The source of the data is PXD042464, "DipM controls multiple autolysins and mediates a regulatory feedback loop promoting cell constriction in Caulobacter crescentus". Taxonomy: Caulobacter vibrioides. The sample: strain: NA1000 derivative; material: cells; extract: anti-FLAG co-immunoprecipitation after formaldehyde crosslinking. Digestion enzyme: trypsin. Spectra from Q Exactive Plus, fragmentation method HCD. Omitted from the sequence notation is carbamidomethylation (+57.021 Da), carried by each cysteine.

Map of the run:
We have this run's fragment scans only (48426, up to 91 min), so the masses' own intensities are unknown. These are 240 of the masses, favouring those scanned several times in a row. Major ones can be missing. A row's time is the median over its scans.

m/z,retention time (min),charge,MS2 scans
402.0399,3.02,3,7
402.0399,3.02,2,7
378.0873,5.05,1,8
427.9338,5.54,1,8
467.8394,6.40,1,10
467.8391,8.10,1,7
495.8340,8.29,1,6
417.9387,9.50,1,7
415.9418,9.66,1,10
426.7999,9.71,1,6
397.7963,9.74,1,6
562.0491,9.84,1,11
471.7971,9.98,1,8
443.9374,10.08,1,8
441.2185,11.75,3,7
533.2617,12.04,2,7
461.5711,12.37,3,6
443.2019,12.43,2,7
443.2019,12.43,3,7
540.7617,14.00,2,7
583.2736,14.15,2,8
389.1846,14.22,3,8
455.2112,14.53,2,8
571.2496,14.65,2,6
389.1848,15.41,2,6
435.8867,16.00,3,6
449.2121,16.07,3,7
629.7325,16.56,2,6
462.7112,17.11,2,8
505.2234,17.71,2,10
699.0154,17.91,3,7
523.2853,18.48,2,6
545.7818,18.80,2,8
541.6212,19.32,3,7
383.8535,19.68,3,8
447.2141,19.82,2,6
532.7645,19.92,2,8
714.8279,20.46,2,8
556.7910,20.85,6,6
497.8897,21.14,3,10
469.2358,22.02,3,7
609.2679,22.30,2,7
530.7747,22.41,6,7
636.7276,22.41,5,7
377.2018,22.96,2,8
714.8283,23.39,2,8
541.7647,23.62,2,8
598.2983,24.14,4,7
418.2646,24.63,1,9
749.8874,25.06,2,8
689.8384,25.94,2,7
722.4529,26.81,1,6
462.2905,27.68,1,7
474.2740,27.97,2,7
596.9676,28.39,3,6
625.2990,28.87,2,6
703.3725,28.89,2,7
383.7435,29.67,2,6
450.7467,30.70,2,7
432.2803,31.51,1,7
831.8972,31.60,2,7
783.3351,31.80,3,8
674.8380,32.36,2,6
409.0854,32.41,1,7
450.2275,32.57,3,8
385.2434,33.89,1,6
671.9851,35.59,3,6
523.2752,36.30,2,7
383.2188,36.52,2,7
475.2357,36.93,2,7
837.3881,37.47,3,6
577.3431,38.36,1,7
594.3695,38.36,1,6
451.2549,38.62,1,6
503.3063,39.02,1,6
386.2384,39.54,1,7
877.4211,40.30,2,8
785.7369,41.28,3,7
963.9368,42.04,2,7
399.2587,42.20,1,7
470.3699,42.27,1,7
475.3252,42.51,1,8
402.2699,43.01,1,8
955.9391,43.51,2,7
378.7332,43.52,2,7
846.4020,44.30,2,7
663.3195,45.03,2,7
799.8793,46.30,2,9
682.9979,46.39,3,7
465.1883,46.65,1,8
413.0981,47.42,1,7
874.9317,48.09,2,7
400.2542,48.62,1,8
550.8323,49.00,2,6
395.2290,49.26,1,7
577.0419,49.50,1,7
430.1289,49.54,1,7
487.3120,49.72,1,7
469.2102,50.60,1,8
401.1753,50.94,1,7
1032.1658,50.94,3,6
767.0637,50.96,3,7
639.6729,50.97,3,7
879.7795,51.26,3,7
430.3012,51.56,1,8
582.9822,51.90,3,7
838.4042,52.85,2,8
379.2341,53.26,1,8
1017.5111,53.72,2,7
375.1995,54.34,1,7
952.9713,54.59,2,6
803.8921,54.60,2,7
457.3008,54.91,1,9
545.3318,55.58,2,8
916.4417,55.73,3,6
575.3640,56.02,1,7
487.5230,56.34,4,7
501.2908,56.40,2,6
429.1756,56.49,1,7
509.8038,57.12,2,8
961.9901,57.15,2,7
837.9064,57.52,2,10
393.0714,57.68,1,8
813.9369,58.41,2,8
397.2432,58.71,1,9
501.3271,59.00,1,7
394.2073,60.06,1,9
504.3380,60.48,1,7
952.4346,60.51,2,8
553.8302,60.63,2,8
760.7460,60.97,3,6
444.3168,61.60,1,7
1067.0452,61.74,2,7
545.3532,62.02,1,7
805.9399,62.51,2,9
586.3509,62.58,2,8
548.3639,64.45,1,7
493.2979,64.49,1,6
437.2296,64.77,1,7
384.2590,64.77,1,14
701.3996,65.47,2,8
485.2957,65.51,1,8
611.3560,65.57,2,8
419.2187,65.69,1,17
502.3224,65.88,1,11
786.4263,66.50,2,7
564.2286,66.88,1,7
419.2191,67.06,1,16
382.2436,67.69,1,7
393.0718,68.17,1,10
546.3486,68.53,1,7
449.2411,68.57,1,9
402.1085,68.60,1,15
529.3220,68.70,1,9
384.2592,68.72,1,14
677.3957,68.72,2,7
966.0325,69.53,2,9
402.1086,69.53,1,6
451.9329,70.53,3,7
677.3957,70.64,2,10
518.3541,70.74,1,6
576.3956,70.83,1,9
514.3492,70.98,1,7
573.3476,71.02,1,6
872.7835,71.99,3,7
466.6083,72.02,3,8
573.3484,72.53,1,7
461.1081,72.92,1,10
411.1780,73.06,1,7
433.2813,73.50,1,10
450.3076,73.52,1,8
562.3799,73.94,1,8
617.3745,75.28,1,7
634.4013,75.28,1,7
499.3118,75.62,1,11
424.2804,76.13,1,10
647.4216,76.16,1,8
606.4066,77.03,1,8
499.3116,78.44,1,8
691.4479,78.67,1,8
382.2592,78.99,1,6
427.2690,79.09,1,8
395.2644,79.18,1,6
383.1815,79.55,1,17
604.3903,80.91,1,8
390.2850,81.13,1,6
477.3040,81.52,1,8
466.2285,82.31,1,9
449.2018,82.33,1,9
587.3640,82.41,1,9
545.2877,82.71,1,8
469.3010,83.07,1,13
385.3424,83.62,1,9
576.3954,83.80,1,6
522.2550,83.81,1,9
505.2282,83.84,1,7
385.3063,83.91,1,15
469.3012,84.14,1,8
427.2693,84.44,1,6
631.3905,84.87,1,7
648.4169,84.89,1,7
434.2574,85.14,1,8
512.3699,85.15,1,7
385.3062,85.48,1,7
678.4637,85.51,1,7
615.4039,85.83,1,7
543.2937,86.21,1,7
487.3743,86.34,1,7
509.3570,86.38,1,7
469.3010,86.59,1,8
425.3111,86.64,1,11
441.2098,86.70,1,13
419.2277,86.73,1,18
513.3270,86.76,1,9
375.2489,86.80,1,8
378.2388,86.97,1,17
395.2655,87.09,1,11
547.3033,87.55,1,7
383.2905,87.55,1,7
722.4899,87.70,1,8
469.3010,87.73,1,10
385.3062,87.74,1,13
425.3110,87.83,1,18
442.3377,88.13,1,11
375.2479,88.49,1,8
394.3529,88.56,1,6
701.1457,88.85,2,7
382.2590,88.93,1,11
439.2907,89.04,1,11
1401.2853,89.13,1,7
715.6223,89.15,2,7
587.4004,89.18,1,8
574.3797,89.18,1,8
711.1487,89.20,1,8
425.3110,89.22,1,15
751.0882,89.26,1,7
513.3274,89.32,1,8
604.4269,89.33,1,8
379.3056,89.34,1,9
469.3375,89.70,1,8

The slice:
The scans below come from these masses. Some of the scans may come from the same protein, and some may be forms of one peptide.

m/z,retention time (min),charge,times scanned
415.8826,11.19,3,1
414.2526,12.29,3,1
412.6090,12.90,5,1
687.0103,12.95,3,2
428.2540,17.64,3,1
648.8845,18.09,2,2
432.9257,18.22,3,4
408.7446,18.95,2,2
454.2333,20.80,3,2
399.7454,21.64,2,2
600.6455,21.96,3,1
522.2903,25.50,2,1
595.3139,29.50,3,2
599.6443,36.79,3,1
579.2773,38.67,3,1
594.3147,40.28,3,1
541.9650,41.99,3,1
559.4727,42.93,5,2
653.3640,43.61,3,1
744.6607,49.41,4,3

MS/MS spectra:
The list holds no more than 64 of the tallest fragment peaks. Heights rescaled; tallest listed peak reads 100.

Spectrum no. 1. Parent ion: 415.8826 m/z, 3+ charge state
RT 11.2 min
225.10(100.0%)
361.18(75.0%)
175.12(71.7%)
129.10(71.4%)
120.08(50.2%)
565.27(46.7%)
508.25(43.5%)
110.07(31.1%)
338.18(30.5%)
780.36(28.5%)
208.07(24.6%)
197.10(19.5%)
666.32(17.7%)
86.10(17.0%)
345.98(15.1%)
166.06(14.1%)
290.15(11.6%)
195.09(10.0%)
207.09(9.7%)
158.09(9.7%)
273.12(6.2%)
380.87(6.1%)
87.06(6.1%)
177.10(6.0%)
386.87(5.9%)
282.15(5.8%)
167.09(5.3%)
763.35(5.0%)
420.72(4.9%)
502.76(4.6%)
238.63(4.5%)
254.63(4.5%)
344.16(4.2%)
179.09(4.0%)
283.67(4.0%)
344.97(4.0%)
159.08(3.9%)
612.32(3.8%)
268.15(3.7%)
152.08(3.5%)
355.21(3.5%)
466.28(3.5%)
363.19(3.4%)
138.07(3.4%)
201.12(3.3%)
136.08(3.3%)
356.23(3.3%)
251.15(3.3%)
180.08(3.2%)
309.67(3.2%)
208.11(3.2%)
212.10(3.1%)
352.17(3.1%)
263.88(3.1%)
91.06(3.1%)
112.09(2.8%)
Likeliest peptide: SHLKNTGFADR
Estimated confidence: 99%
From: Uncharacterized protein (CCNA_00375, A0A0H3C6P2)
Annotated peaks:
225.10(100.0%) b2
361.18(75.0%) y3
175.12(71.7%) y1
129.10(71.4%) ?
120.08(50.2%) immonium F
565.27(46.7%) y5
508.25(43.5%) y4
110.07(31.1%) immonium H
338.18(30.5%) b3
780.36(28.5%) y7
208.07(24.6%) ?
197.10(19.5%) a2
666.32(17.7%) y6
86.10(17.0%) immonium L/I
345.98(15.1%) ?
166.06(14.1%) ?
290.15(11.6%) y2
195.09(10.0%) ?
207.09(9.7%) b2-18
158.09(9.7%) y1-17
273.12(6.2%) y2-17
380.87(6.1%) ?
87.06(6.1%) immonium N
177.10(6.0%) ?
386.87(5.9%) y10^3+
282.15(5.8%) b5-17^2+
167.09(5.3%) ?
763.35(5.0%) ?
420.72(4.9%) ?
502.76(4.6%) y9-17^2+
238.63(4.5%) ?
254.63(4.5%) y4^2+
344.16(4.2%) y3-17
179.09(4.0%) ?
283.67(4.0%) ?
344.97(4.0%) ?
159.08(3.9%) TG internal
612.32(3.8%) ?
268.15(3.7%) ?
152.08(3.5%) ?
355.21(3.5%) ?
466.28(3.5%) b4
363.19(3.4%) ?
138.07(3.4%) ?
201.12(3.3%) ?
136.08(3.3%) ?
356.23(3.3%) LKN internal
251.15(3.3%) HL internal
180.08(3.2%) ?
309.67(3.2%) ?
208.11(3.2%) ?
212.10(3.1%) ?
352.17(3.1%) ?
263.88(3.1%) ?
91.06(3.1%) ?
112.09(2.8%) immonium R-17

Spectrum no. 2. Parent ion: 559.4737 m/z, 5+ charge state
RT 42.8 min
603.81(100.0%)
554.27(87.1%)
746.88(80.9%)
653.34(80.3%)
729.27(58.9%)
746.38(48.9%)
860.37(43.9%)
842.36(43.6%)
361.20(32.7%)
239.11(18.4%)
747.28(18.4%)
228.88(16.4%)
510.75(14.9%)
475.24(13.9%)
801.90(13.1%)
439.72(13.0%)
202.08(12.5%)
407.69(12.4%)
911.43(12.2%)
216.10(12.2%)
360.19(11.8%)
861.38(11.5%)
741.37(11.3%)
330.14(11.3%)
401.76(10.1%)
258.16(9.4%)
Likeliest peptide: TNLGQAVSNCGNGTRGVWFPRGAAM(ox)R
Estimated confidence: 60%
From: TonB-dependent receptor (CCNA_02895, A0A0H3CBQ7), if the peptide is right
Annotated peaks:
603.81(100.0%) y10^2+
554.27(87.1%) y9^2+
746.88(80.9%) ?
653.34(80.3%) ?
729.27(58.9%) ?
746.38(48.9%) ?
860.37(43.9%) ?
842.36(43.6%) ?
361.20(32.7%) ?
239.11(18.4%) ?
747.28(18.4%) ?
228.88(16.4%) ?
510.75(14.9%) ?
475.24(13.9%) ?
801.90(13.1%) ?
439.72(13.0%) ?
202.08(12.5%) ?
407.69(12.4%) ?
911.43(12.2%) ?
216.10(12.2%) b2
360.19(11.8%) ?
861.38(11.5%) ?
741.37(11.3%) ?
330.14(11.3%) GNGT internal
401.76(10.1%) ?
258.16(9.4%) ?

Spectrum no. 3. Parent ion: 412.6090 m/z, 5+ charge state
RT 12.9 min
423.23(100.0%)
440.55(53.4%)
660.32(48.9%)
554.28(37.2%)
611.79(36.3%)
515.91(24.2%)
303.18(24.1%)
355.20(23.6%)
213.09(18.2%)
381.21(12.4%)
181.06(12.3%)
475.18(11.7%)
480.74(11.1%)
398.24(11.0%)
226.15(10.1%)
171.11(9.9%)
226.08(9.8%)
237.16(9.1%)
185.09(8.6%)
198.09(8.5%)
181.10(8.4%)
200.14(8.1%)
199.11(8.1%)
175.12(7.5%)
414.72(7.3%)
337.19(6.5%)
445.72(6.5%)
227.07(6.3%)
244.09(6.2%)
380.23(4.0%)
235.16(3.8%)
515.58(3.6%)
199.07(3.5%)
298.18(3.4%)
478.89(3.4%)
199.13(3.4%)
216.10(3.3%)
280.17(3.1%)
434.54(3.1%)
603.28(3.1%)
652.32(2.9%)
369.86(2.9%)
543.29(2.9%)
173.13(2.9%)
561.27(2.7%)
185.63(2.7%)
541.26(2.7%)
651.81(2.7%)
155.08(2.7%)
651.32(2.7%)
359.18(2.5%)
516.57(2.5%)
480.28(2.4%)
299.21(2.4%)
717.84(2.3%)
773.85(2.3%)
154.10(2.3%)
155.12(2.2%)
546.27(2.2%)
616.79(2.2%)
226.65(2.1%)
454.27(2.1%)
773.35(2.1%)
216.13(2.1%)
Likeliest peptide: AKPTVQDPDFDKREEQR
Estimated confidence: 99%
From: Uncharacterized protein (CCNA_00375, A0A0H3C6P2)
Annotated peaks:
423.23(100.0%) y6^2+
440.55(53.4%) y10^3+
660.32(48.9%) y10^2+
554.28(37.2%) y8^2+
611.79(36.3%) y9^2+
515.91(24.2%) ?
303.18(24.1%) y2
355.20(23.6%) ?
213.09(18.2%) DP internal
381.21(12.4%) b4-17
181.06(12.3%) ?
475.18(11.7%) DPDF internal
480.74(11.1%) y7^2+
398.24(11.0%) b4
226.15(10.1%) KP internal
171.11(9.9%) PT-28 internal
226.08(9.8%) ?
237.16(9.1%) ?
185.09(8.6%) DP-28 internal
198.09(8.5%) ?
181.10(8.4%) PT-18 internal
200.14(8.1%) b2
199.11(8.1%) PT internal
175.12(7.5%) y1
414.72(7.3%) y6-17^2+
337.19(6.5%) ?
445.72(6.5%) ?
227.07(6.3%) ?
244.09(6.2%) QD internal
380.23(4.0%) b4-18
235.16(3.8%) ?
515.58(3.6%) ?
199.07(3.5%) ?
298.18(3.4%) PTV internal
478.89(3.4%) y11^3+
199.13(3.4%) ?
216.10(3.3%) QD-28 internal
280.17(3.1%) b3-17
434.54(3.1%) ?
603.28(3.1%) y9-17^2+
652.32(2.9%) y10-17^2+ isotope
369.86(2.9%) y8^3+
543.29(2.9%) KREE internal
173.13(2.9%) ?
561.27(2.7%) y4
185.63(2.7%) ?
541.26(2.7%) PTVQD internal
651.81(2.7%) y10-17^2+
155.08(2.7%) ?
651.32(2.7%) y10-18^2+
359.18(2.5%) y5^2+
516.57(2.5%) ?
480.28(2.4%) b5-17
299.21(2.4%) ?
717.84(2.3%) y11^2+
773.85(2.3%) y12-17^2+ isotope
154.10(2.3%) ?
155.12(2.2%) ?
546.27(2.2%) ?
616.79(2.2%) ?
226.65(2.1%) ?
454.27(2.1%) ?
773.35(2.1%) y12-17^2+
216.13(2.1%) ?

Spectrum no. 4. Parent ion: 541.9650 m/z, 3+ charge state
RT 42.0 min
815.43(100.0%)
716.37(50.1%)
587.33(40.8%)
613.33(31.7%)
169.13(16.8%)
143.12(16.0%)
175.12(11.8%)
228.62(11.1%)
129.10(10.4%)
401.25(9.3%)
Likeliest peptide: ASGLGLNPVVEGQNLR
Estimated confidence: 90%
From: Ribosome-recycling factor (frr, B8GWS0)
Annotated peaks:
815.43(100.0%) y7
716.37(50.1%) y6
587.33(40.8%) y5
613.33(31.7%) b7
169.13(16.8%) ?
143.12(16.0%) ?
175.12(11.8%) y1
228.62(11.1%) ?
129.10(10.4%) ?
401.25(9.3%) ?

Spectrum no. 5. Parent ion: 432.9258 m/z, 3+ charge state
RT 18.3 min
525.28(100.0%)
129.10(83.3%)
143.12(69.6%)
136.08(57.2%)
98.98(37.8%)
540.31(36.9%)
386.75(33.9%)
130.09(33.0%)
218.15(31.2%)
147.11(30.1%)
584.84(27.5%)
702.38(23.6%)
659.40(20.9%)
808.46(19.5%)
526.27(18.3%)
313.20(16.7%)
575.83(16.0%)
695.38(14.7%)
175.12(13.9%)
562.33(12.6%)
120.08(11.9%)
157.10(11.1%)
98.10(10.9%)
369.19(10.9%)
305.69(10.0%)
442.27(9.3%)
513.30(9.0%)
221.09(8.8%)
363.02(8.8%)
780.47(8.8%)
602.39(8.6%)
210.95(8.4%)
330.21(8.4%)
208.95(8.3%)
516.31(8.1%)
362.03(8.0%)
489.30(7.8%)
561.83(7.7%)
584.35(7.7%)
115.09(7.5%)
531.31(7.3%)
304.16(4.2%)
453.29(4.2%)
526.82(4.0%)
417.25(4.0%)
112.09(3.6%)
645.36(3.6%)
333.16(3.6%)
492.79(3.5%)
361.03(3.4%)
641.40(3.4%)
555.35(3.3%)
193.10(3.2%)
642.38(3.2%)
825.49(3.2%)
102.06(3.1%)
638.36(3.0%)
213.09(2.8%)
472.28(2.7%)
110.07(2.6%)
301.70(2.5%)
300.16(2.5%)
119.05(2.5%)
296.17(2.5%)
Likeliest peptide: GVRPDLGLK(me)EAK
Estimated confidence: 60%
Alternatives: GVRPDLGLKE(me)AK (confidence 30%)
These differ only in where the modification sits.
From: Large ribosomal subunit protein bL12 (rplL, B8GZW2)
Annotated peaks, assuming the first:
525.28(100.0%) b5
129.10(83.3%) a2
143.12(69.6%) ?
136.08(57.2%) ?
98.98(37.8%) ?
540.31(36.9%) b10^2+
386.75(33.9%) y7^2+
130.09(33.0%) y1-17
218.15(31.2%) y2
147.11(30.1%) y1
584.84(27.5%) ?
702.38(23.6%) ?
659.40(20.9%) y6
808.46(19.5%) b8
526.27(18.3%) ?
313.20(16.7%) b3
575.83(16.0%) b11^2+
695.38(14.7%) b7
175.12(13.9%) ?
562.33(12.6%) y10-17^2+
120.08(11.9%) ?
157.10(11.1%) b2
98.10(10.9%) ?
369.19(10.9%) RPD internal
305.69(10.0%) ?
442.27(9.3%) GLK(me)E internal
513.30(9.0%) ?
221.09(8.8%) ?
363.02(8.8%) ?
780.47(8.8%) a8
602.39(8.6%) y5
210.95(8.4%) ?
330.21(8.4%) y6^2+
208.95(8.3%) ?
516.31(8.1%) ?
362.03(8.0%) ?
489.30(7.8%) y4
561.83(7.7%) y10-18^2+
584.35(7.7%) ?
115.09(7.5%) ?
531.31(7.3%) b10-18^2+
304.16(4.2%) ?
453.29(4.2%) ?
526.82(4.0%) ?
417.25(4.0%) ?
112.09(3.6%) immonium R-17
645.36(3.6%) ?
333.16(3.6%) ?
492.79(3.5%) y9^2+
361.03(3.4%) ?
641.40(3.4%) y6-18
555.35(3.3%) ?
193.10(3.2%) ?
642.38(3.2%) y6-17
825.49(3.2%) ?
102.06(3.1%) immonium E
638.36(3.0%) b6
213.09(2.8%) PD internal
472.28(2.7%) ?
110.07(2.6%) ?
301.70(2.5%) y5^2+
300.16(2.5%) ?
119.05(2.5%) ?
296.17(2.5%) b3-17

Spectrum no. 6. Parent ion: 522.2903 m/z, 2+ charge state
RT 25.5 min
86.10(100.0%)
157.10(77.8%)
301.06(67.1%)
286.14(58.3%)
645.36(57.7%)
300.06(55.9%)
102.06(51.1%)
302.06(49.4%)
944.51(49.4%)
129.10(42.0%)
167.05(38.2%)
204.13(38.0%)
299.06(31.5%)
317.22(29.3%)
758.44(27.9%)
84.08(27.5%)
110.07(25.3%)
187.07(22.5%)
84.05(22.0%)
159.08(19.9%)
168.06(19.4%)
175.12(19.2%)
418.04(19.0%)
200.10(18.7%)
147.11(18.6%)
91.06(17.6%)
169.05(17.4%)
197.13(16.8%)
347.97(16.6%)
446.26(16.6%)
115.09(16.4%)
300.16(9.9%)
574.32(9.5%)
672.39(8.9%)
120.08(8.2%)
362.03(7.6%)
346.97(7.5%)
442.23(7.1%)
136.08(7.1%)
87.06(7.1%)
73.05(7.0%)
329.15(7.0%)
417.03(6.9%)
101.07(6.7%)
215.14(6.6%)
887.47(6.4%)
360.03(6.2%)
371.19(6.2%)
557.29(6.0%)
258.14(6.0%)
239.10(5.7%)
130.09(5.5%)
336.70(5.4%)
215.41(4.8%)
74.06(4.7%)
Likeliest peptide: VGEIAQELGK
Estimated confidence: 99%
From: Tryptophan synthase beta chain (trpB, P12290)
Annotated peaks:
86.10(100.0%) immonium L/I
157.10(77.8%) b2
301.06(67.1%) ?
286.14(58.3%) b3
645.36(57.7%) y6
300.06(55.9%) ?
102.06(51.1%) immonium E
302.06(49.4%) ?
944.51(49.4%) y9
129.10(42.0%) a2
167.05(38.2%) ?
204.13(38.0%) y2
299.06(31.5%) ?
317.22(29.3%) y3
758.44(27.9%) y7
84.08(27.5%) immonium K-17
110.07(25.3%) ?
187.07(22.5%) GE internal
84.05(22.0%) immonium E-18
159.08(19.9%) GE-28 internal
168.06(19.4%) ?
175.12(19.2%) ?
418.04(19.0%) ?
200.10(18.7%) AQ internal
147.11(18.6%) y1
91.06(17.6%) ?
169.05(17.4%) ?
197.13(16.8%) ?
347.97(16.6%) ?
446.26(16.6%) y4
115.09(16.4%) ?
300.16(9.9%) GEI internal
574.32(9.5%) y5
672.39(8.9%) ?
120.08(8.2%) ?
362.03(7.6%) ?
346.97(7.5%) ?
442.23(7.1%) EIAQ internal
136.08(7.1%) ?
87.06(7.1%) ?
73.05(7.0%) ?
329.15(7.0%) AQE internal
417.03(6.9%) ?
101.07(6.7%) immonium Q
215.14(6.6%) ?
887.47(6.4%) y8
360.03(6.2%) ?
371.19(6.2%) QEL internal
557.29(6.0%) y5-17
258.14(6.0%) a3
239.10(5.7%) ?
130.09(5.5%) y1-17
336.70(5.4%) ?
215.41(4.8%) ?
74.06(4.7%) ?

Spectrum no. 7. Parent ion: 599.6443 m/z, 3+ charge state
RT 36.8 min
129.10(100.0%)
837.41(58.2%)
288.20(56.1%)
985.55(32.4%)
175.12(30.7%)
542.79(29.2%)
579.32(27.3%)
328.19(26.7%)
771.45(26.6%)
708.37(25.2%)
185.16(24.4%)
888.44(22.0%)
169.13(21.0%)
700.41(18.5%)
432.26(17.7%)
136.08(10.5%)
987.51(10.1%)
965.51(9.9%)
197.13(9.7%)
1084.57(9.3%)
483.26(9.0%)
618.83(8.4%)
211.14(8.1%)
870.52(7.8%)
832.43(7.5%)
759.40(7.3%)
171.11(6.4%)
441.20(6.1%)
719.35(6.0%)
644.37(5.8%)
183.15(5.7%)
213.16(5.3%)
Likeliest peptide: M(ox)DKAVSALKEEFGSLR
Estimated confidence: 99%
From: Ribosome-recycling factor (frr, B8GWS0)
Annotated peaks:
129.10(100.0%) ?
837.41(58.2%) y7
288.20(56.1%) y2
985.55(32.4%) ?
175.12(30.7%) y1
542.79(29.2%) ?
579.32(27.3%) y5
328.19(26.7%) ?
771.45(26.6%) ?
708.37(25.2%) y6
185.16(24.4%) ?
888.44(22.0%) ?
169.13(21.0%) ?
700.41(18.5%) ?
432.26(17.7%) y4
136.08(10.5%) ?
987.51(10.1%) ?
965.51(9.9%) y8
197.13(9.7%) ?
1084.57(9.3%) ?
483.26(9.0%) y8^2+
618.83(8.4%) y11^2+
211.14(8.1%) ?
870.52(7.8%) ?
832.43(7.5%) b8
759.40(7.3%) ?
171.11(6.4%) ?
441.20(6.1%) ?
719.35(6.0%) b7
644.37(5.8%) ?
183.15(5.7%) ?
213.16(5.3%) ?

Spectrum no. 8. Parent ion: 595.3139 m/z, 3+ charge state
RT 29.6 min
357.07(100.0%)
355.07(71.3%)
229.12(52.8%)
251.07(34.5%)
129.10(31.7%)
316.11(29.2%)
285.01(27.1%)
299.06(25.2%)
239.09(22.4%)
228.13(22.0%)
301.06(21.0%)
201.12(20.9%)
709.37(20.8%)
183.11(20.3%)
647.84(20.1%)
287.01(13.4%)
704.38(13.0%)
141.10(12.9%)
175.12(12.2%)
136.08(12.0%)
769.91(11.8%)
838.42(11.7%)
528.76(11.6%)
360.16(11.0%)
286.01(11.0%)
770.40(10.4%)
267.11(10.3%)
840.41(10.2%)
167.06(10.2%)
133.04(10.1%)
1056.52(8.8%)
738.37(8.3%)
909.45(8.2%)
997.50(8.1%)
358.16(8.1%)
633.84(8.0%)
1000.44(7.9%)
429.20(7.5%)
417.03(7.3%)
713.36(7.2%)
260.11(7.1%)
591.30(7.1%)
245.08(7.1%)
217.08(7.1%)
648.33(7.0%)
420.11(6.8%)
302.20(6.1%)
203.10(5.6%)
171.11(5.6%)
Likeliest peptide: IDEALKTKEHEIMQV
Estimated confidence: 90%
From: Ribosome-recycling factor (frr, B8GWS0)
Annotated peaks:
357.07(100.0%) ?
355.07(71.3%) ?
229.12(52.8%) b2
251.07(34.5%) ?
129.10(31.7%) ?
316.11(29.2%) ?
285.01(27.1%) ?
299.06(25.2%) ?
239.09(22.4%) ?
228.13(22.0%) y2-18
301.06(21.0%) ?
201.12(20.9%) a2
709.37(20.8%) ?
183.11(20.3%) ?
647.84(20.1%) b11^2+
287.01(13.4%) ?
704.38(13.0%) b12^2+
141.10(12.9%) ?
175.12(12.2%) ?
136.08(12.0%) ?
769.91(11.8%) b13^2+
838.42(11.7%) ?
528.76(11.6%) ?
360.16(11.0%) y3-17
286.01(11.0%) ?
770.40(10.4%) ?
267.11(10.3%) ?
840.41(10.2%) ?
167.06(10.2%) ?
133.04(10.1%) ?
1056.52(8.8%) ?
738.37(8.3%) y6-18
909.45(8.2%) ?
997.50(8.1%) ?
358.16(8.1%) b3
633.84(8.0%) ?
1000.44(7.9%) ?
429.20(7.5%) b4
417.03(7.3%) ?
713.36(7.2%) ?
260.11(7.1%) ?
591.30(7.1%) ?
245.08(7.1%) ?
217.08(7.1%) ?
648.33(7.0%) ?
420.11(6.8%) ?
302.20(6.1%) ?
203.10(5.6%) ?
171.11(5.6%) ?
Likely also present: APTESELFAEGPHAATR (3+, m/z 595.29): y1 175.12, y7 709.37, y8 838.42, y9 909.45, y10 1056.52

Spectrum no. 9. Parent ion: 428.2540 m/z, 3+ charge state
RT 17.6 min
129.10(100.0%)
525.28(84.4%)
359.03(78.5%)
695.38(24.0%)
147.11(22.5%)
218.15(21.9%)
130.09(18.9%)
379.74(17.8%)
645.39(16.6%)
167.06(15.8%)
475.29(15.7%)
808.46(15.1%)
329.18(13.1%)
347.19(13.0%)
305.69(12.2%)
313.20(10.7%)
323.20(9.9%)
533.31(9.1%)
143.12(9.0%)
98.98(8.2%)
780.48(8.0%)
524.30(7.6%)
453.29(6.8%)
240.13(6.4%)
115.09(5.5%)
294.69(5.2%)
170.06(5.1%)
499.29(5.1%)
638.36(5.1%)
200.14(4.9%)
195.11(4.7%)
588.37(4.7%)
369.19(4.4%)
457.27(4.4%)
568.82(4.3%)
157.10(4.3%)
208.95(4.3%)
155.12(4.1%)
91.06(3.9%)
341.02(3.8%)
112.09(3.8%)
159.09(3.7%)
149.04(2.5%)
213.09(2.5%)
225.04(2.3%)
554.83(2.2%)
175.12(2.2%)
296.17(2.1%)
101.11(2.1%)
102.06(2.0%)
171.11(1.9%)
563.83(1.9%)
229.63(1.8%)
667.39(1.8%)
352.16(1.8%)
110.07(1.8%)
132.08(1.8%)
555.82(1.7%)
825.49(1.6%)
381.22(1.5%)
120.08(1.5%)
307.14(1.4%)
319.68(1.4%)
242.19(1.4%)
Likeliest peptide: GVRPDLGLKEAK
Estimated confidence: 99%
From: Large ribosomal subunit protein bL12 (rplL, B8GZW2)
Annotated peaks:
129.10(100.0%) a2
525.28(84.4%) b5
359.03(78.5%) ?
695.38(24.0%) b7
147.11(22.5%) y1
218.15(21.9%) y2
130.09(18.9%) y1-17
379.74(17.8%) y7^2+
645.39(16.6%) y6
167.06(15.8%) ?
475.29(15.7%) y4
808.46(15.1%) b8
329.18(13.1%) y3-18
347.19(13.0%) y3
305.69(12.2%) ?
313.20(10.7%) b3
323.20(9.9%) y6^2+
533.31(9.1%) b10^2+
143.12(9.0%) LG-28 internal
98.98(8.2%) ?
780.48(8.0%) a8
524.30(7.6%) b10-18^2+
453.29(6.8%) ?
240.13(6.4%) ?
115.09(5.5%) ?
294.69(5.2%) y5^2+
170.06(5.1%) ?
499.29(5.1%) ?
638.36(5.1%) b6
200.14(4.9%) y2-18
195.11(4.7%) ?
588.37(4.7%) y5
369.19(4.4%) RPD internal
457.27(4.4%) y4-18
568.82(4.3%) b11^2+
157.10(4.3%) b2
208.95(4.3%) ?
155.12(4.1%) ?
91.06(3.9%) ?
341.02(3.8%) ?
112.09(3.8%) immonium R-17
159.09(3.7%) ?
149.04(2.5%) ?
213.09(2.5%) PD internal
225.04(2.3%) ?
554.83(2.2%) y10-18^2+
175.12(2.2%) ?
296.17(2.1%) b3-17
101.11(2.1%) immonium K
102.06(2.0%) immonium E
171.11(1.9%) LG internal
563.83(1.9%) y10^2+
229.63(1.8%) y4-17^2+
667.39(1.8%) a7
352.16(1.8%) ?
110.07(1.8%) ?
132.08(1.8%) ?
555.82(1.7%) ?
825.49(1.6%) ?
381.22(1.5%) ?
120.08(1.5%) ?
307.14(1.4%) ?
319.68(1.4%) b6^2+
242.19(1.4%) LK internal

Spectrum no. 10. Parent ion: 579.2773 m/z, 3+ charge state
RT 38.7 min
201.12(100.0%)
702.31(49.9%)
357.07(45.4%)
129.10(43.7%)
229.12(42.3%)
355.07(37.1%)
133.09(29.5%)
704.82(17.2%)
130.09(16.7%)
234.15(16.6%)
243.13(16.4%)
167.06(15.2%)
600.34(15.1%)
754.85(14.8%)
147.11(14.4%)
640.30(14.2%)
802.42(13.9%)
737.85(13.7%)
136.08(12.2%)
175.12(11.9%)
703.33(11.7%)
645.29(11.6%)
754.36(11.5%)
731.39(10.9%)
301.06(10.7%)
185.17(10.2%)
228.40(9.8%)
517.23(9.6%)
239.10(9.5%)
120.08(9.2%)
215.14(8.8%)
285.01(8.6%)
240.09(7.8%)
Likeliest peptide: DLVEGAPQNVVENVSK plus a calcium ion in place of two protons (+37.947 Da), site not determined
Estimated confidence: 40%
From: Large ribosomal subunit protein bL12 (rplL, B8GZW2), if the peptide is right
Annotated peaks:
201.12(100.0%) a2
702.31(49.9%) ?
357.07(45.4%) ?
129.10(43.7%) y1-18
229.12(42.3%) b2
355.07(37.1%) ?
133.09(29.5%) ?
704.82(17.2%) y13^2+
130.09(16.7%) y1-17
234.15(16.6%) y2
243.13(16.4%) ?
167.06(15.2%) ?
600.34(15.1%) ?
754.85(14.8%) y14^2+ isotope
147.11(14.4%) y1
640.30(14.2%) y12^2+
802.42(13.9%) ?
737.85(13.7%) ?
136.08(12.2%) ?
175.12(11.9%) ?
703.33(11.7%) ?
645.29(11.6%) ?
754.36(11.5%) y14^2+
731.39(10.9%) ?
301.06(10.7%) ?
185.17(10.2%) ?
228.40(9.8%) ?
517.23(9.6%) ?
239.10(9.5%) ?
120.08(9.2%) ?
215.14(8.8%) ?
285.01(8.6%) ?
240.09(7.8%) ?

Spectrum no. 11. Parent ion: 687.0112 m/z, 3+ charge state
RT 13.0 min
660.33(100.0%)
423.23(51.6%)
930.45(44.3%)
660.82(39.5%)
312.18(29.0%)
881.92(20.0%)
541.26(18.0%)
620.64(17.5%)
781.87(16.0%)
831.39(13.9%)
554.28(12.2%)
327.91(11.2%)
The same neutral mass as scan 3, in a different charge state and at about the same time. Shared peaks include that scan's y6^2+, y8^2+ and y10^2+.
Likeliest peptide: AKPTVQDPDFDKREEQR
Estimated confidence: 90%
From: Uncharacterized protein (CCNA_00375, A0A0H3C6P2)
Annotated peaks:
660.33(100.0%) y10^2+
423.23(51.6%) y6^2+
930.45(44.3%) y15^2+
660.82(39.5%) ?
312.18(29.0%) ?
881.92(20.0%) y14^2+
541.26(18.0%) b10-18^2+
620.64(17.5%) ?
781.87(16.0%) y12^2+
831.39(13.9%) y13^2+
554.28(12.2%) y8^2+
327.91(11.2%) ?

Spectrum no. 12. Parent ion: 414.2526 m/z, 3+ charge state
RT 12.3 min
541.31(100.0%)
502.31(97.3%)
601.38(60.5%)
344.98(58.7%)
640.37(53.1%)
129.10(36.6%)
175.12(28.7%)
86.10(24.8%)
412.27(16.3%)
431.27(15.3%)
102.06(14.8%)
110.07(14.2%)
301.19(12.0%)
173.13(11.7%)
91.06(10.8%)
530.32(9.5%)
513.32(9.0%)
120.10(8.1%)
Likeliest peptide: RIAAEVVAQKR
Estimated confidence: 99%
From: 1-deoxy-D-xylulose 5-phosphate reductoisomerase (dxr, B8GWR7)
Annotated peaks:
541.31(100.0%) b5
502.31(97.3%) y4
601.38(60.5%) y5
344.98(58.7%) ?
640.37(53.1%) b6
129.10(36.6%) ?
175.12(28.7%) y1
86.10(24.8%) immonium L/I
412.27(16.3%) b4
431.27(15.3%) y3
102.06(14.8%) immonium E
110.07(14.2%) ?
301.19(12.0%) y5^2+
173.13(11.7%) ?
91.06(10.8%) ?
530.32(9.5%) ?
513.32(9.0%) a5
120.10(8.1%) ?

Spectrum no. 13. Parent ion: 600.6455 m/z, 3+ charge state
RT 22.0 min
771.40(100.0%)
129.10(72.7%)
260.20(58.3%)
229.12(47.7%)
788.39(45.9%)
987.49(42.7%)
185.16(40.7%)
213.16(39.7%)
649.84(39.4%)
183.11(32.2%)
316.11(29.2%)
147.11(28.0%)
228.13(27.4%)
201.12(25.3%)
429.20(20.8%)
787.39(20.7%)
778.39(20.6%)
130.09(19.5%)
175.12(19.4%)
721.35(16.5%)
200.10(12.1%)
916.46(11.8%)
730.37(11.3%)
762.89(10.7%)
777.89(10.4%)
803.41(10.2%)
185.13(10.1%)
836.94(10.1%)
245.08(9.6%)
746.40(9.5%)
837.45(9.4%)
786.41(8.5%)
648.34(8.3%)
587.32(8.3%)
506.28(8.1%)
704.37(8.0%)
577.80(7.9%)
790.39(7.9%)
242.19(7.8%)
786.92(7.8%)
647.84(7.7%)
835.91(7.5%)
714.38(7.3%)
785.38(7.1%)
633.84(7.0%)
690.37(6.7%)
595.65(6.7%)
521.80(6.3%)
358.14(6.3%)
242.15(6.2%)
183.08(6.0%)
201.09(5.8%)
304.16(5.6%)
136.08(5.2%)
Compared with scan 8, this peptide measures about 15.99 Da heavier. Recurring here: that scan's b2, b4, b11^2+ and b12^2+. Shifted by that mass, divided by the ion's charge: that scan's b13^2+ to 777.89.
Likeliest peptide: IDEALKTKEHEIM(ox)QV
Estimated confidence: 90%
From: Ribosome-recycling factor (frr, B8GWS0)
Annotated peaks:
771.40(100.0%) ?
129.10(72.7%) ?
260.20(58.3%) ?
229.12(47.7%) b2
788.39(45.9%) ?
987.49(42.7%) ?
185.16(40.7%) ?
213.16(39.7%) ?
649.84(39.4%) ?
183.11(32.2%) ?
316.11(29.2%) ?
147.11(28.0%) ?
228.13(27.4%) y2-18
201.12(25.3%) a2
429.20(20.8%) b4
787.39(20.7%) ?
778.39(20.6%) ?
130.09(19.5%) ?
175.12(19.4%) ?
721.35(16.5%) ?
200.10(12.1%) ?
916.46(11.8%) ?
730.37(11.3%) ?
762.89(10.7%) ?
777.89(10.4%) b13^2+
803.41(10.2%) ?
185.13(10.1%) ?
836.94(10.1%) ?
245.08(9.6%) ?
746.40(9.5%) ?
837.45(9.4%) ?
786.41(8.5%) y13^2+
648.34(8.3%) b11^2+ isotope
587.32(8.3%) ?
506.28(8.1%) ?
704.37(8.0%) b12^2+
577.80(7.9%) ?
790.39(7.9%) ?
242.19(7.8%) ?
786.92(7.8%) ?
647.84(7.7%) b11^2+
835.91(7.5%) ?
714.38(7.3%) ?
785.38(7.1%) ?
633.84(7.0%) ?
690.37(6.7%) ?
595.65(6.7%) ?
521.80(6.3%) ?
358.14(6.3%) ?
242.15(6.2%) ?
183.08(6.0%) ?
201.09(5.8%) ?
304.16(5.6%) ?
136.08(5.2%) ?

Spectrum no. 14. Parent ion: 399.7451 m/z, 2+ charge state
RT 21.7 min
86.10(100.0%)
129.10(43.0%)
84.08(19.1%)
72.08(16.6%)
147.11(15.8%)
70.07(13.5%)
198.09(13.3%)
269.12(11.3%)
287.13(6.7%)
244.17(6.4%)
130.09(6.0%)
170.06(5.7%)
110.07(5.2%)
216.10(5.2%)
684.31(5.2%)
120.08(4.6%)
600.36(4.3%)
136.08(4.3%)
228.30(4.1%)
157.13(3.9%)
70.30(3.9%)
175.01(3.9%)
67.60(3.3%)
Likeliest peptide: KANPVAAK
Estimated confidence: 60%
From: Cytochrome c oxidase subunit 2 (coxB, A0A0H3CF54), if the peptide is right
Annotated peaks:
86.10(100.0%) ?
129.10(43.0%) y1-18
84.08(19.1%) immonium K-17
72.08(16.6%) immonium V
147.11(15.8%) y1
70.07(13.5%) immonium P
198.09(13.3%) ?
269.12(11.3%) ?
287.13(6.7%) ?
244.17(6.4%) ?
130.09(6.0%) y1-17
170.06(5.7%) ?
110.07(5.2%) ?
216.10(5.2%) ?
684.31(5.2%) ?
120.08(4.6%) ?
600.36(4.3%) ?
136.08(4.3%) ?
228.30(4.1%) ?
157.13(3.9%) ?
70.30(3.9%) ?
175.01(3.9%) ?
67.60(3.3%) ?

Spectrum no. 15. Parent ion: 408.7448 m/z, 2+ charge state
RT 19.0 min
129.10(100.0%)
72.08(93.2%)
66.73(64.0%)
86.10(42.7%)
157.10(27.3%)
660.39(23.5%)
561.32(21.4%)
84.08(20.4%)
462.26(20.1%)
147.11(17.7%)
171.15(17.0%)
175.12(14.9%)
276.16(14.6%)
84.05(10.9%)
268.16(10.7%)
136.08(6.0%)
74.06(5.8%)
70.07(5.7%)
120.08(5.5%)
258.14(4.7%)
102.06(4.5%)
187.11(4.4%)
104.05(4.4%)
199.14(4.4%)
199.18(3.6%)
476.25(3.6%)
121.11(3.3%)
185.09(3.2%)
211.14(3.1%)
Likeliest peptide: GVVVSVEK
Estimated confidence: 99%
From: Ribosome-recycling factor (frr, B8GWS0)
Annotated peaks:
129.10(100.0%) a2
72.08(93.2%) immonium V
66.73(64.0%) ?
86.10(42.7%) ?
157.10(27.3%) b2
660.39(23.5%) y6
561.32(21.4%) y5
84.08(20.4%) immonium K-17
462.26(20.1%) y4
147.11(17.7%) y1
171.15(17.0%) VV-28 internal
175.12(14.9%) ?
276.16(14.6%) y2
84.05(10.9%) immonium E-18
268.16(10.7%) ?
136.08(6.0%) ?
74.06(5.8%) ?
70.07(5.7%) ?
120.08(5.5%) ?
258.14(4.7%) y2-18
102.06(4.5%) immonium E
187.11(4.4%) VS internal
104.05(4.4%) ?
199.14(4.4%) VV internal
199.18(3.6%) ?
476.25(3.6%) ?
121.11(3.3%) ?
185.09(3.2%) ?
211.14(3.1%) ?

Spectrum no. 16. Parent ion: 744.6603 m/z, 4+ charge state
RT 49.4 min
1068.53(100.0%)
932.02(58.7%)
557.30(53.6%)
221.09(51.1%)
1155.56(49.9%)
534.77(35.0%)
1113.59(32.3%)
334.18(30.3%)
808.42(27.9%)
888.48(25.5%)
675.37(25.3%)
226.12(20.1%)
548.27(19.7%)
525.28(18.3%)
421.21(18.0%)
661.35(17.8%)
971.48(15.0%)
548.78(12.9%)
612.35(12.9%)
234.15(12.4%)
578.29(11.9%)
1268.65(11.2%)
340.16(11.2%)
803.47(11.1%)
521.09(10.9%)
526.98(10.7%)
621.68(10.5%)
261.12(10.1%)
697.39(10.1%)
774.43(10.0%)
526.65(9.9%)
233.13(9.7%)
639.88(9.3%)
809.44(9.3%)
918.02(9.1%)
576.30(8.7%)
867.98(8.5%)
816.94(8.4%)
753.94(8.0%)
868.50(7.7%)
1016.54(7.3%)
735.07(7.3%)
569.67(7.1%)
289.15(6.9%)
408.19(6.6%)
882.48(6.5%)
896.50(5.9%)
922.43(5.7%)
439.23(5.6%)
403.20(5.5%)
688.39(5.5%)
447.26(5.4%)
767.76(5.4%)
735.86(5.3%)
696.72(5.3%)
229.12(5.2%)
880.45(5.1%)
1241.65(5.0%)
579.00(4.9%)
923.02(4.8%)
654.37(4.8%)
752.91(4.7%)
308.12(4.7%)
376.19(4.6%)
Likeliest peptide: GVRPDLGLK(me)EAKDLVEGAPQNVVENVSK
Estimated confidence: 35%
Alternatives: GVRPDLGLKEAK(me)DLVEGAPQNVVENVSK (confidence 35%); GVRPDLGLKE(me)AKDLVEGAPQNVVENVSK (confidence 15%)
These differ only in where the modification sits.
From: Large ribosomal subunit protein bL12 (rplL, B8GZW2)
Annotated peaks, assuming the first:
1068.53(100.0%) ?
932.02(58.7%) b18^2+
557.30(53.6%) y10^2+
221.09(51.1%) ?
1155.56(49.9%) ?
534.77(35.0%) ?
1113.59(32.3%) y10
334.18(30.3%) ?
808.42(27.9%) ?
888.48(25.5%) y8
675.37(25.3%) y6
226.12(20.1%) GAP internal
548.27(19.7%) ?
525.28(18.3%) b5
421.21(18.0%) ?
661.35(17.8%) ?
971.48(15.0%) ?
548.78(12.9%) y10-17^2+
612.35(12.9%) ?
234.15(12.4%) y2
578.29(11.9%) ?
1268.65(11.2%) ?
340.16(11.2%) PQN internal
803.47(11.1%) b15^2+
521.09(10.9%) ?
526.98(10.7%) ?
621.68(10.5%) b18^3+
261.12(10.1%) ?
697.39(10.1%) b13^2+
774.43(10.0%) y7
526.65(9.9%) ?
233.13(9.7%) ?
639.88(9.3%) b12^2+
809.44(9.3%) ?
918.02(9.1%) ?
576.30(8.7%) y5
867.98(8.5%) b16^2+
816.94(8.4%) ?
753.94(8.0%) b14^2+
868.50(7.7%) ?
1016.54(7.3%) y9
735.07(7.3%) ?
569.67(7.1%) ?
289.15(6.9%) ?
408.19(6.6%) ?
882.48(6.5%) ?
896.50(5.9%) b17^2+
922.43(5.7%) ?
439.23(5.6%) PQNV internal
403.20(5.5%) ?
688.39(5.5%) b13-18^2+
447.26(5.4%) y4
767.76(5.4%) b22^3+
735.86(5.3%) ?
696.72(5.3%) b20^3+
229.12(5.2%) ?
880.45(5.1%) ?
1241.65(5.0%) y12
579.00(4.9%) b16^3+
923.02(4.8%) b18-18^2+
654.37(4.8%) ?
752.91(4.7%) ?
308.12(4.7%) ?
376.19(4.6%) ?

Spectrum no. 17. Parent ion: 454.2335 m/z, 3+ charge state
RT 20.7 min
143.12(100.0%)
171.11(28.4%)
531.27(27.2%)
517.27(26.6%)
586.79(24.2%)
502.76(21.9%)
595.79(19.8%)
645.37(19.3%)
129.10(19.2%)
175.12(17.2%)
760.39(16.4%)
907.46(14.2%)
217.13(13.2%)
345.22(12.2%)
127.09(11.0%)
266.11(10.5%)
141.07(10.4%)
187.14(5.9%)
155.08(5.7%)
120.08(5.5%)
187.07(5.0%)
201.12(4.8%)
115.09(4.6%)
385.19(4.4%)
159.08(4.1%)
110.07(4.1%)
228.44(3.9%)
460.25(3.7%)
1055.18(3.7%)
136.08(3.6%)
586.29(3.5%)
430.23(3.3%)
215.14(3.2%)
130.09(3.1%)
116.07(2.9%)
Likeliest peptide: AVEGPFDKGDAVR
Estimated confidence: 99%
From: Glutamate 5-kinase (proB, B8GYI6)
Annotated peaks:
143.12(100.0%) a2
171.11(28.4%) b2
531.27(27.2%) y10^2+
517.27(26.6%) y5
586.79(24.2%) y11-18^2+
502.76(21.9%) y9^2+
595.79(19.8%) y11^2+
645.37(19.3%) y6
129.10(19.2%) ?
175.12(17.2%) y1
760.39(16.4%) y7
907.46(14.2%) y8
217.13(13.2%) ?
345.22(12.2%) y3
127.09(11.0%) GP-28 internal
266.11(10.5%) ?
141.07(10.4%) ?
187.14(5.9%) ?
155.08(5.7%) GP internal
120.08(5.5%) immonium F
187.07(5.0%) EG internal
201.12(4.8%) ?
115.09(4.6%) ?
385.19(4.4%) ?
159.08(4.1%) EG-28 internal
110.07(4.1%) ?
228.44(3.9%) ?
460.25(3.7%) y4
1055.18(3.7%) ?
136.08(3.6%) ?
586.29(3.5%) ?
430.23(3.3%) ?
215.14(3.2%) ?
130.09(3.1%) ?
116.07(2.9%) ?

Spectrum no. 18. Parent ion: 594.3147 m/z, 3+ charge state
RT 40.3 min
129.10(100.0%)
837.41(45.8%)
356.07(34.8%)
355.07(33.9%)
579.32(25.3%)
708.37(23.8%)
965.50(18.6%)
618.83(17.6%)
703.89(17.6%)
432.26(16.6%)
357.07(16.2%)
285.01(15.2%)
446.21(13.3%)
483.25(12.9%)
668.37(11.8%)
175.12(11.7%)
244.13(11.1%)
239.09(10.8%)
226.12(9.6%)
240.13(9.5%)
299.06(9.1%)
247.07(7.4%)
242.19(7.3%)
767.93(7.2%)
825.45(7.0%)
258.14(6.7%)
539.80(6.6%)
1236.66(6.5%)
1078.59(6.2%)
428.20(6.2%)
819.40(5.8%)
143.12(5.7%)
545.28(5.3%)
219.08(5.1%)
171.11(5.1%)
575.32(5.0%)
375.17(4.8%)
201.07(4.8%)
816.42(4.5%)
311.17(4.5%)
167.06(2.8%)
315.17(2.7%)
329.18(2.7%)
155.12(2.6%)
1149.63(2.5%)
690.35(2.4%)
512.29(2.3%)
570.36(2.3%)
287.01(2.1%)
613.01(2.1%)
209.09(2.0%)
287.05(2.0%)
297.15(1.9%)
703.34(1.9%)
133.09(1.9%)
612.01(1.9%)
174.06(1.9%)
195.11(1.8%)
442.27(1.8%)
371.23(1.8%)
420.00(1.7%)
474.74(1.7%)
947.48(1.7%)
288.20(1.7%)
Compared with scan 7, this peptide measures about 15.99 Da lighter. Shared peaks include that scan's y2, y4, y5, y6, y7, y8, y8^2+ and y11^2+. Moved by the same mass: that scan's b8 to 816.42.
Likeliest peptide: MDKAVSALKEEFGSLR
Estimated confidence: 99%
From: Ribosome-recycling factor (frr, B8GWS0)
Annotated peaks:
129.10(100.0%) ?
837.41(45.8%) y7
356.07(34.8%) ?
355.07(33.9%) ?
579.32(25.3%) y5
708.37(23.8%) y6
965.50(18.6%) y8
618.83(17.6%) y11^2+
703.89(17.6%) y13^2+
432.26(16.6%) y4
357.07(16.2%) ?
285.01(15.2%) ?
446.21(13.3%) b4
483.25(12.9%) y8^2+
668.37(11.8%) y12^2+
175.12(11.7%) y1
244.13(11.1%) DK internal
239.09(10.8%) ?
226.12(9.6%) ?
240.13(9.5%) KE-18 internal
299.06(9.1%) ?
247.07(7.4%) b2
242.19(7.3%) LK internal
767.93(7.2%) y14^2+
825.45(7.0%) y15^2+
258.14(6.7%) KE internal
539.80(6.6%) y9^2+
1236.66(6.5%) y11
1078.59(6.2%) y9
428.20(6.2%) b4-18
819.40(5.8%) y7-18
143.12(5.7%) AV-28 internal
545.28(5.3%) b5
219.08(5.1%) a2
171.11(5.1%) AV internal
575.32(5.0%) y10^2+
375.17(4.8%) b3
201.07(4.8%) ?
816.42(4.5%) b8
311.17(4.5%) ?
167.06(2.8%) ?
315.17(2.7%) DKA internal
329.18(2.7%) AVSA internal
155.12(2.6%) ?
1149.63(2.5%) y10
690.35(2.4%) y6-18
512.29(2.3%) y14^3+
570.36(2.3%) ?
287.01(2.1%) ?
613.01(2.1%) ?
209.09(2.0%) ?
287.05(2.0%) ?
297.15(1.9%) ?
703.34(1.9%) b7
133.09(1.9%) ?
612.01(1.9%) ?
174.06(1.9%) ?
195.11(1.8%) ?
442.27(1.8%) ALKE internal
371.23(1.8%) LKE internal
420.00(1.7%) ?
474.74(1.7%) y8-17^2+
947.48(1.7%) y8-18
288.20(1.7%) y2

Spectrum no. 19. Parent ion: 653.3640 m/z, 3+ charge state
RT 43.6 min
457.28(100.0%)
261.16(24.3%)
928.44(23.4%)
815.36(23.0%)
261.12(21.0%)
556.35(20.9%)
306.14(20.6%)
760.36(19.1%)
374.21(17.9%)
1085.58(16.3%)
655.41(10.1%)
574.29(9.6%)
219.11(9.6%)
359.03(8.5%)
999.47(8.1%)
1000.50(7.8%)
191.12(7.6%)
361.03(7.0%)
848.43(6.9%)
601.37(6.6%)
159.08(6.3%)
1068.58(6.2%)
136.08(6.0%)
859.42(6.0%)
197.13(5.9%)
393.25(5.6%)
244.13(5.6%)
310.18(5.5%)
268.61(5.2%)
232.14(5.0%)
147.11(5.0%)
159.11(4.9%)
Likeliest peptide: KVPYLLAADNAM(ox)VVPVNK
Estimated confidence: 90%
From: Cytochrome c oxidase subunit 2 (coxB, A0A0H3CF54)
Annotated peaks:
457.28(100.0%) y4
261.16(24.3%) y2
928.44(23.4%) ?
815.36(23.0%) ?
261.12(21.0%) PY internal
556.35(20.9%) y5
306.14(20.6%) ?
760.36(19.1%) ?
374.21(17.9%) PYL internal
1085.58(16.3%) ?
655.41(10.1%) y6
574.29(9.6%) ?
219.11(9.6%) ?
359.03(8.5%) ?
999.47(8.1%) ?
1000.50(7.8%) ?
191.12(7.6%) ?
361.03(7.0%) ?
848.43(6.9%) ?
601.37(6.6%) b5
159.08(6.3%) ?
1068.58(6.2%) b10-17
136.08(6.0%) immonium Y
859.42(6.0%) ?
197.13(5.9%) VP internal
393.25(5.6%) b7^2+
244.13(5.6%) y2-17
310.18(5.5%) ?
268.61(5.2%) ?
232.14(5.0%) ?
147.11(5.0%) y1
159.11(4.9%) ?

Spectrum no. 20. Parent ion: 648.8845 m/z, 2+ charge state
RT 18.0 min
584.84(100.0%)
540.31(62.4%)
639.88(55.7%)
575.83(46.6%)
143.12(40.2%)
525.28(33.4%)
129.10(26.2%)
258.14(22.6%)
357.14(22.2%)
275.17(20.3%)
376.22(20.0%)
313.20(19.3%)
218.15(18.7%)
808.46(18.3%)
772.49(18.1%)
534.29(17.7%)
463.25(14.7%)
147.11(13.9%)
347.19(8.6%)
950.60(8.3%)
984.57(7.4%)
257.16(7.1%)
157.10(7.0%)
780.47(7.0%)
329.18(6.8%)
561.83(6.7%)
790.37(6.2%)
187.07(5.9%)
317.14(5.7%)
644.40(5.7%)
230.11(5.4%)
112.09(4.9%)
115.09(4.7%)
Compared with scan 9, this peptide measures about 14.01 Da heavier. The peaks in common include that scan's b2, b3, b5, b8, y1, y2 and y3. Moved by the same mass, divided by the ion's charge: scan 9's b10^2+ to 540.31, b11^2+ to 575.83.
Likeliest peptide: GVRPDLGLK(me)EAK
Estimated confidence: 90%
From: Large ribosomal subunit protein bL12 (rplL, B8GZW2)
Annotated peaks:
584.84(100.0%) ?
540.31(62.4%) b10^2+
639.88(55.7%) prec-18^2+
575.83(46.6%) b11^2+
143.12(40.2%) ?
525.28(33.4%) b5
129.10(26.2%) a2
258.14(22.6%) ?
357.14(22.2%) ?
275.17(20.3%) ?
376.22(20.0%) ?
313.20(19.3%) b3
218.15(18.7%) y2
808.46(18.3%) b8
772.49(18.1%) y7
534.29(17.7%) ?
463.25(14.7%) ?
147.11(13.9%) y1
347.19(8.6%) y3
950.60(8.3%) ?
984.57(7.4%) y9
257.16(7.1%) ?
157.10(7.0%) b2
780.47(7.0%) a8
329.18(6.8%) y3-18
561.83(6.7%) y10-18^2+
790.37(6.2%) ?
187.07(5.9%) ?
317.14(5.7%) ?
644.40(5.7%) ?
230.11(5.4%) ?
112.09(4.9%) immonium R-17
115.09(4.7%) ?

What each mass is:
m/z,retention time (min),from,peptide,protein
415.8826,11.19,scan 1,SHLKNTGFADR,Uncharacterized protein (A0A0H3C6P2)
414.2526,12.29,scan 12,RIAAEVVAQKR,dxr
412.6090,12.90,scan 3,AKPTVQDPDFDKREEQR,Uncharacterized protein (A0A0H3C6P2)
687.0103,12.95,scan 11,AKPTVQDPDFDKREEQR,Uncharacterized protein (A0A0H3C6P2)
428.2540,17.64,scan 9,GVRPDLGLKEAK,rplL
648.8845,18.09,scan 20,GVRPDLGLK(me)EAK,rplL
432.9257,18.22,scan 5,GVRPDLGLK(me)EAK (site uncertain),rplL
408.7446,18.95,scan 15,GVVVSVEK,frr
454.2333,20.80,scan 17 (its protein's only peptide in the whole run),AVEGPFDKGDAVR,proB (rests on one peptide)
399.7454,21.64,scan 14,KANPVAAK (uncertain),"coxB, if the peptide is right"
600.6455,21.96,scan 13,IDEALKTKEHEIM(ox)QV,frr
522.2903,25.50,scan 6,VGEIAQELGK,trpB
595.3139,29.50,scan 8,IDEALKTKEHEIMQV,frr
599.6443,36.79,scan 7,M(ox)DKAVSALKEEFGSLR,frr
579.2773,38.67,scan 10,DLVEGAPQNVVENVSK + a calcium ion in place of two protons (+37.947 Da) (site open) (only a guess),"rplL, if the peptide is right"
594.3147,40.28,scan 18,MDKAVSALKEEFGSLR,frr
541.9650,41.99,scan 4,ASGLGLNPVVEGQNLR,frr
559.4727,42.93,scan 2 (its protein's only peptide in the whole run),TNLGQAVSNCGNGTRGVWFPRGAAM(ox)R (uncertain),"TonB-dependent receptor (A0A0H3CBQ7), if the peptide is right (rests on one peptide)"
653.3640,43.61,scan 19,KVPYLLAADNAM(ox)VVPVNK,coxB
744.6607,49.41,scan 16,GVRPDLGLK(me)EAKDLVEGAPQNVVENVSK (site uncertain),rplL

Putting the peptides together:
- Scans 1, 3 and 11: 2 peptides of Uncharacterized protein (CCNA_00375, A0A0H3C6P2). These scans cover residues 2-12 and 29-45 of its 129 residues.
- Scans 4, 7, 8, 13, 15 and 18: 4 peptides of Ribosome-recycling factor (frr, B8GWS0). These scans cover residues 16-31, 76-83, 87-102 and 174-188 of its 188 residues.
- Scans 5, 9, 16 and 20: 2 peptides of Large ribosomal subunit protein bL12 (rplL, B8GZW2). These scans cover residues 80-107 of its 127 residues. Scan 10 may belong here too.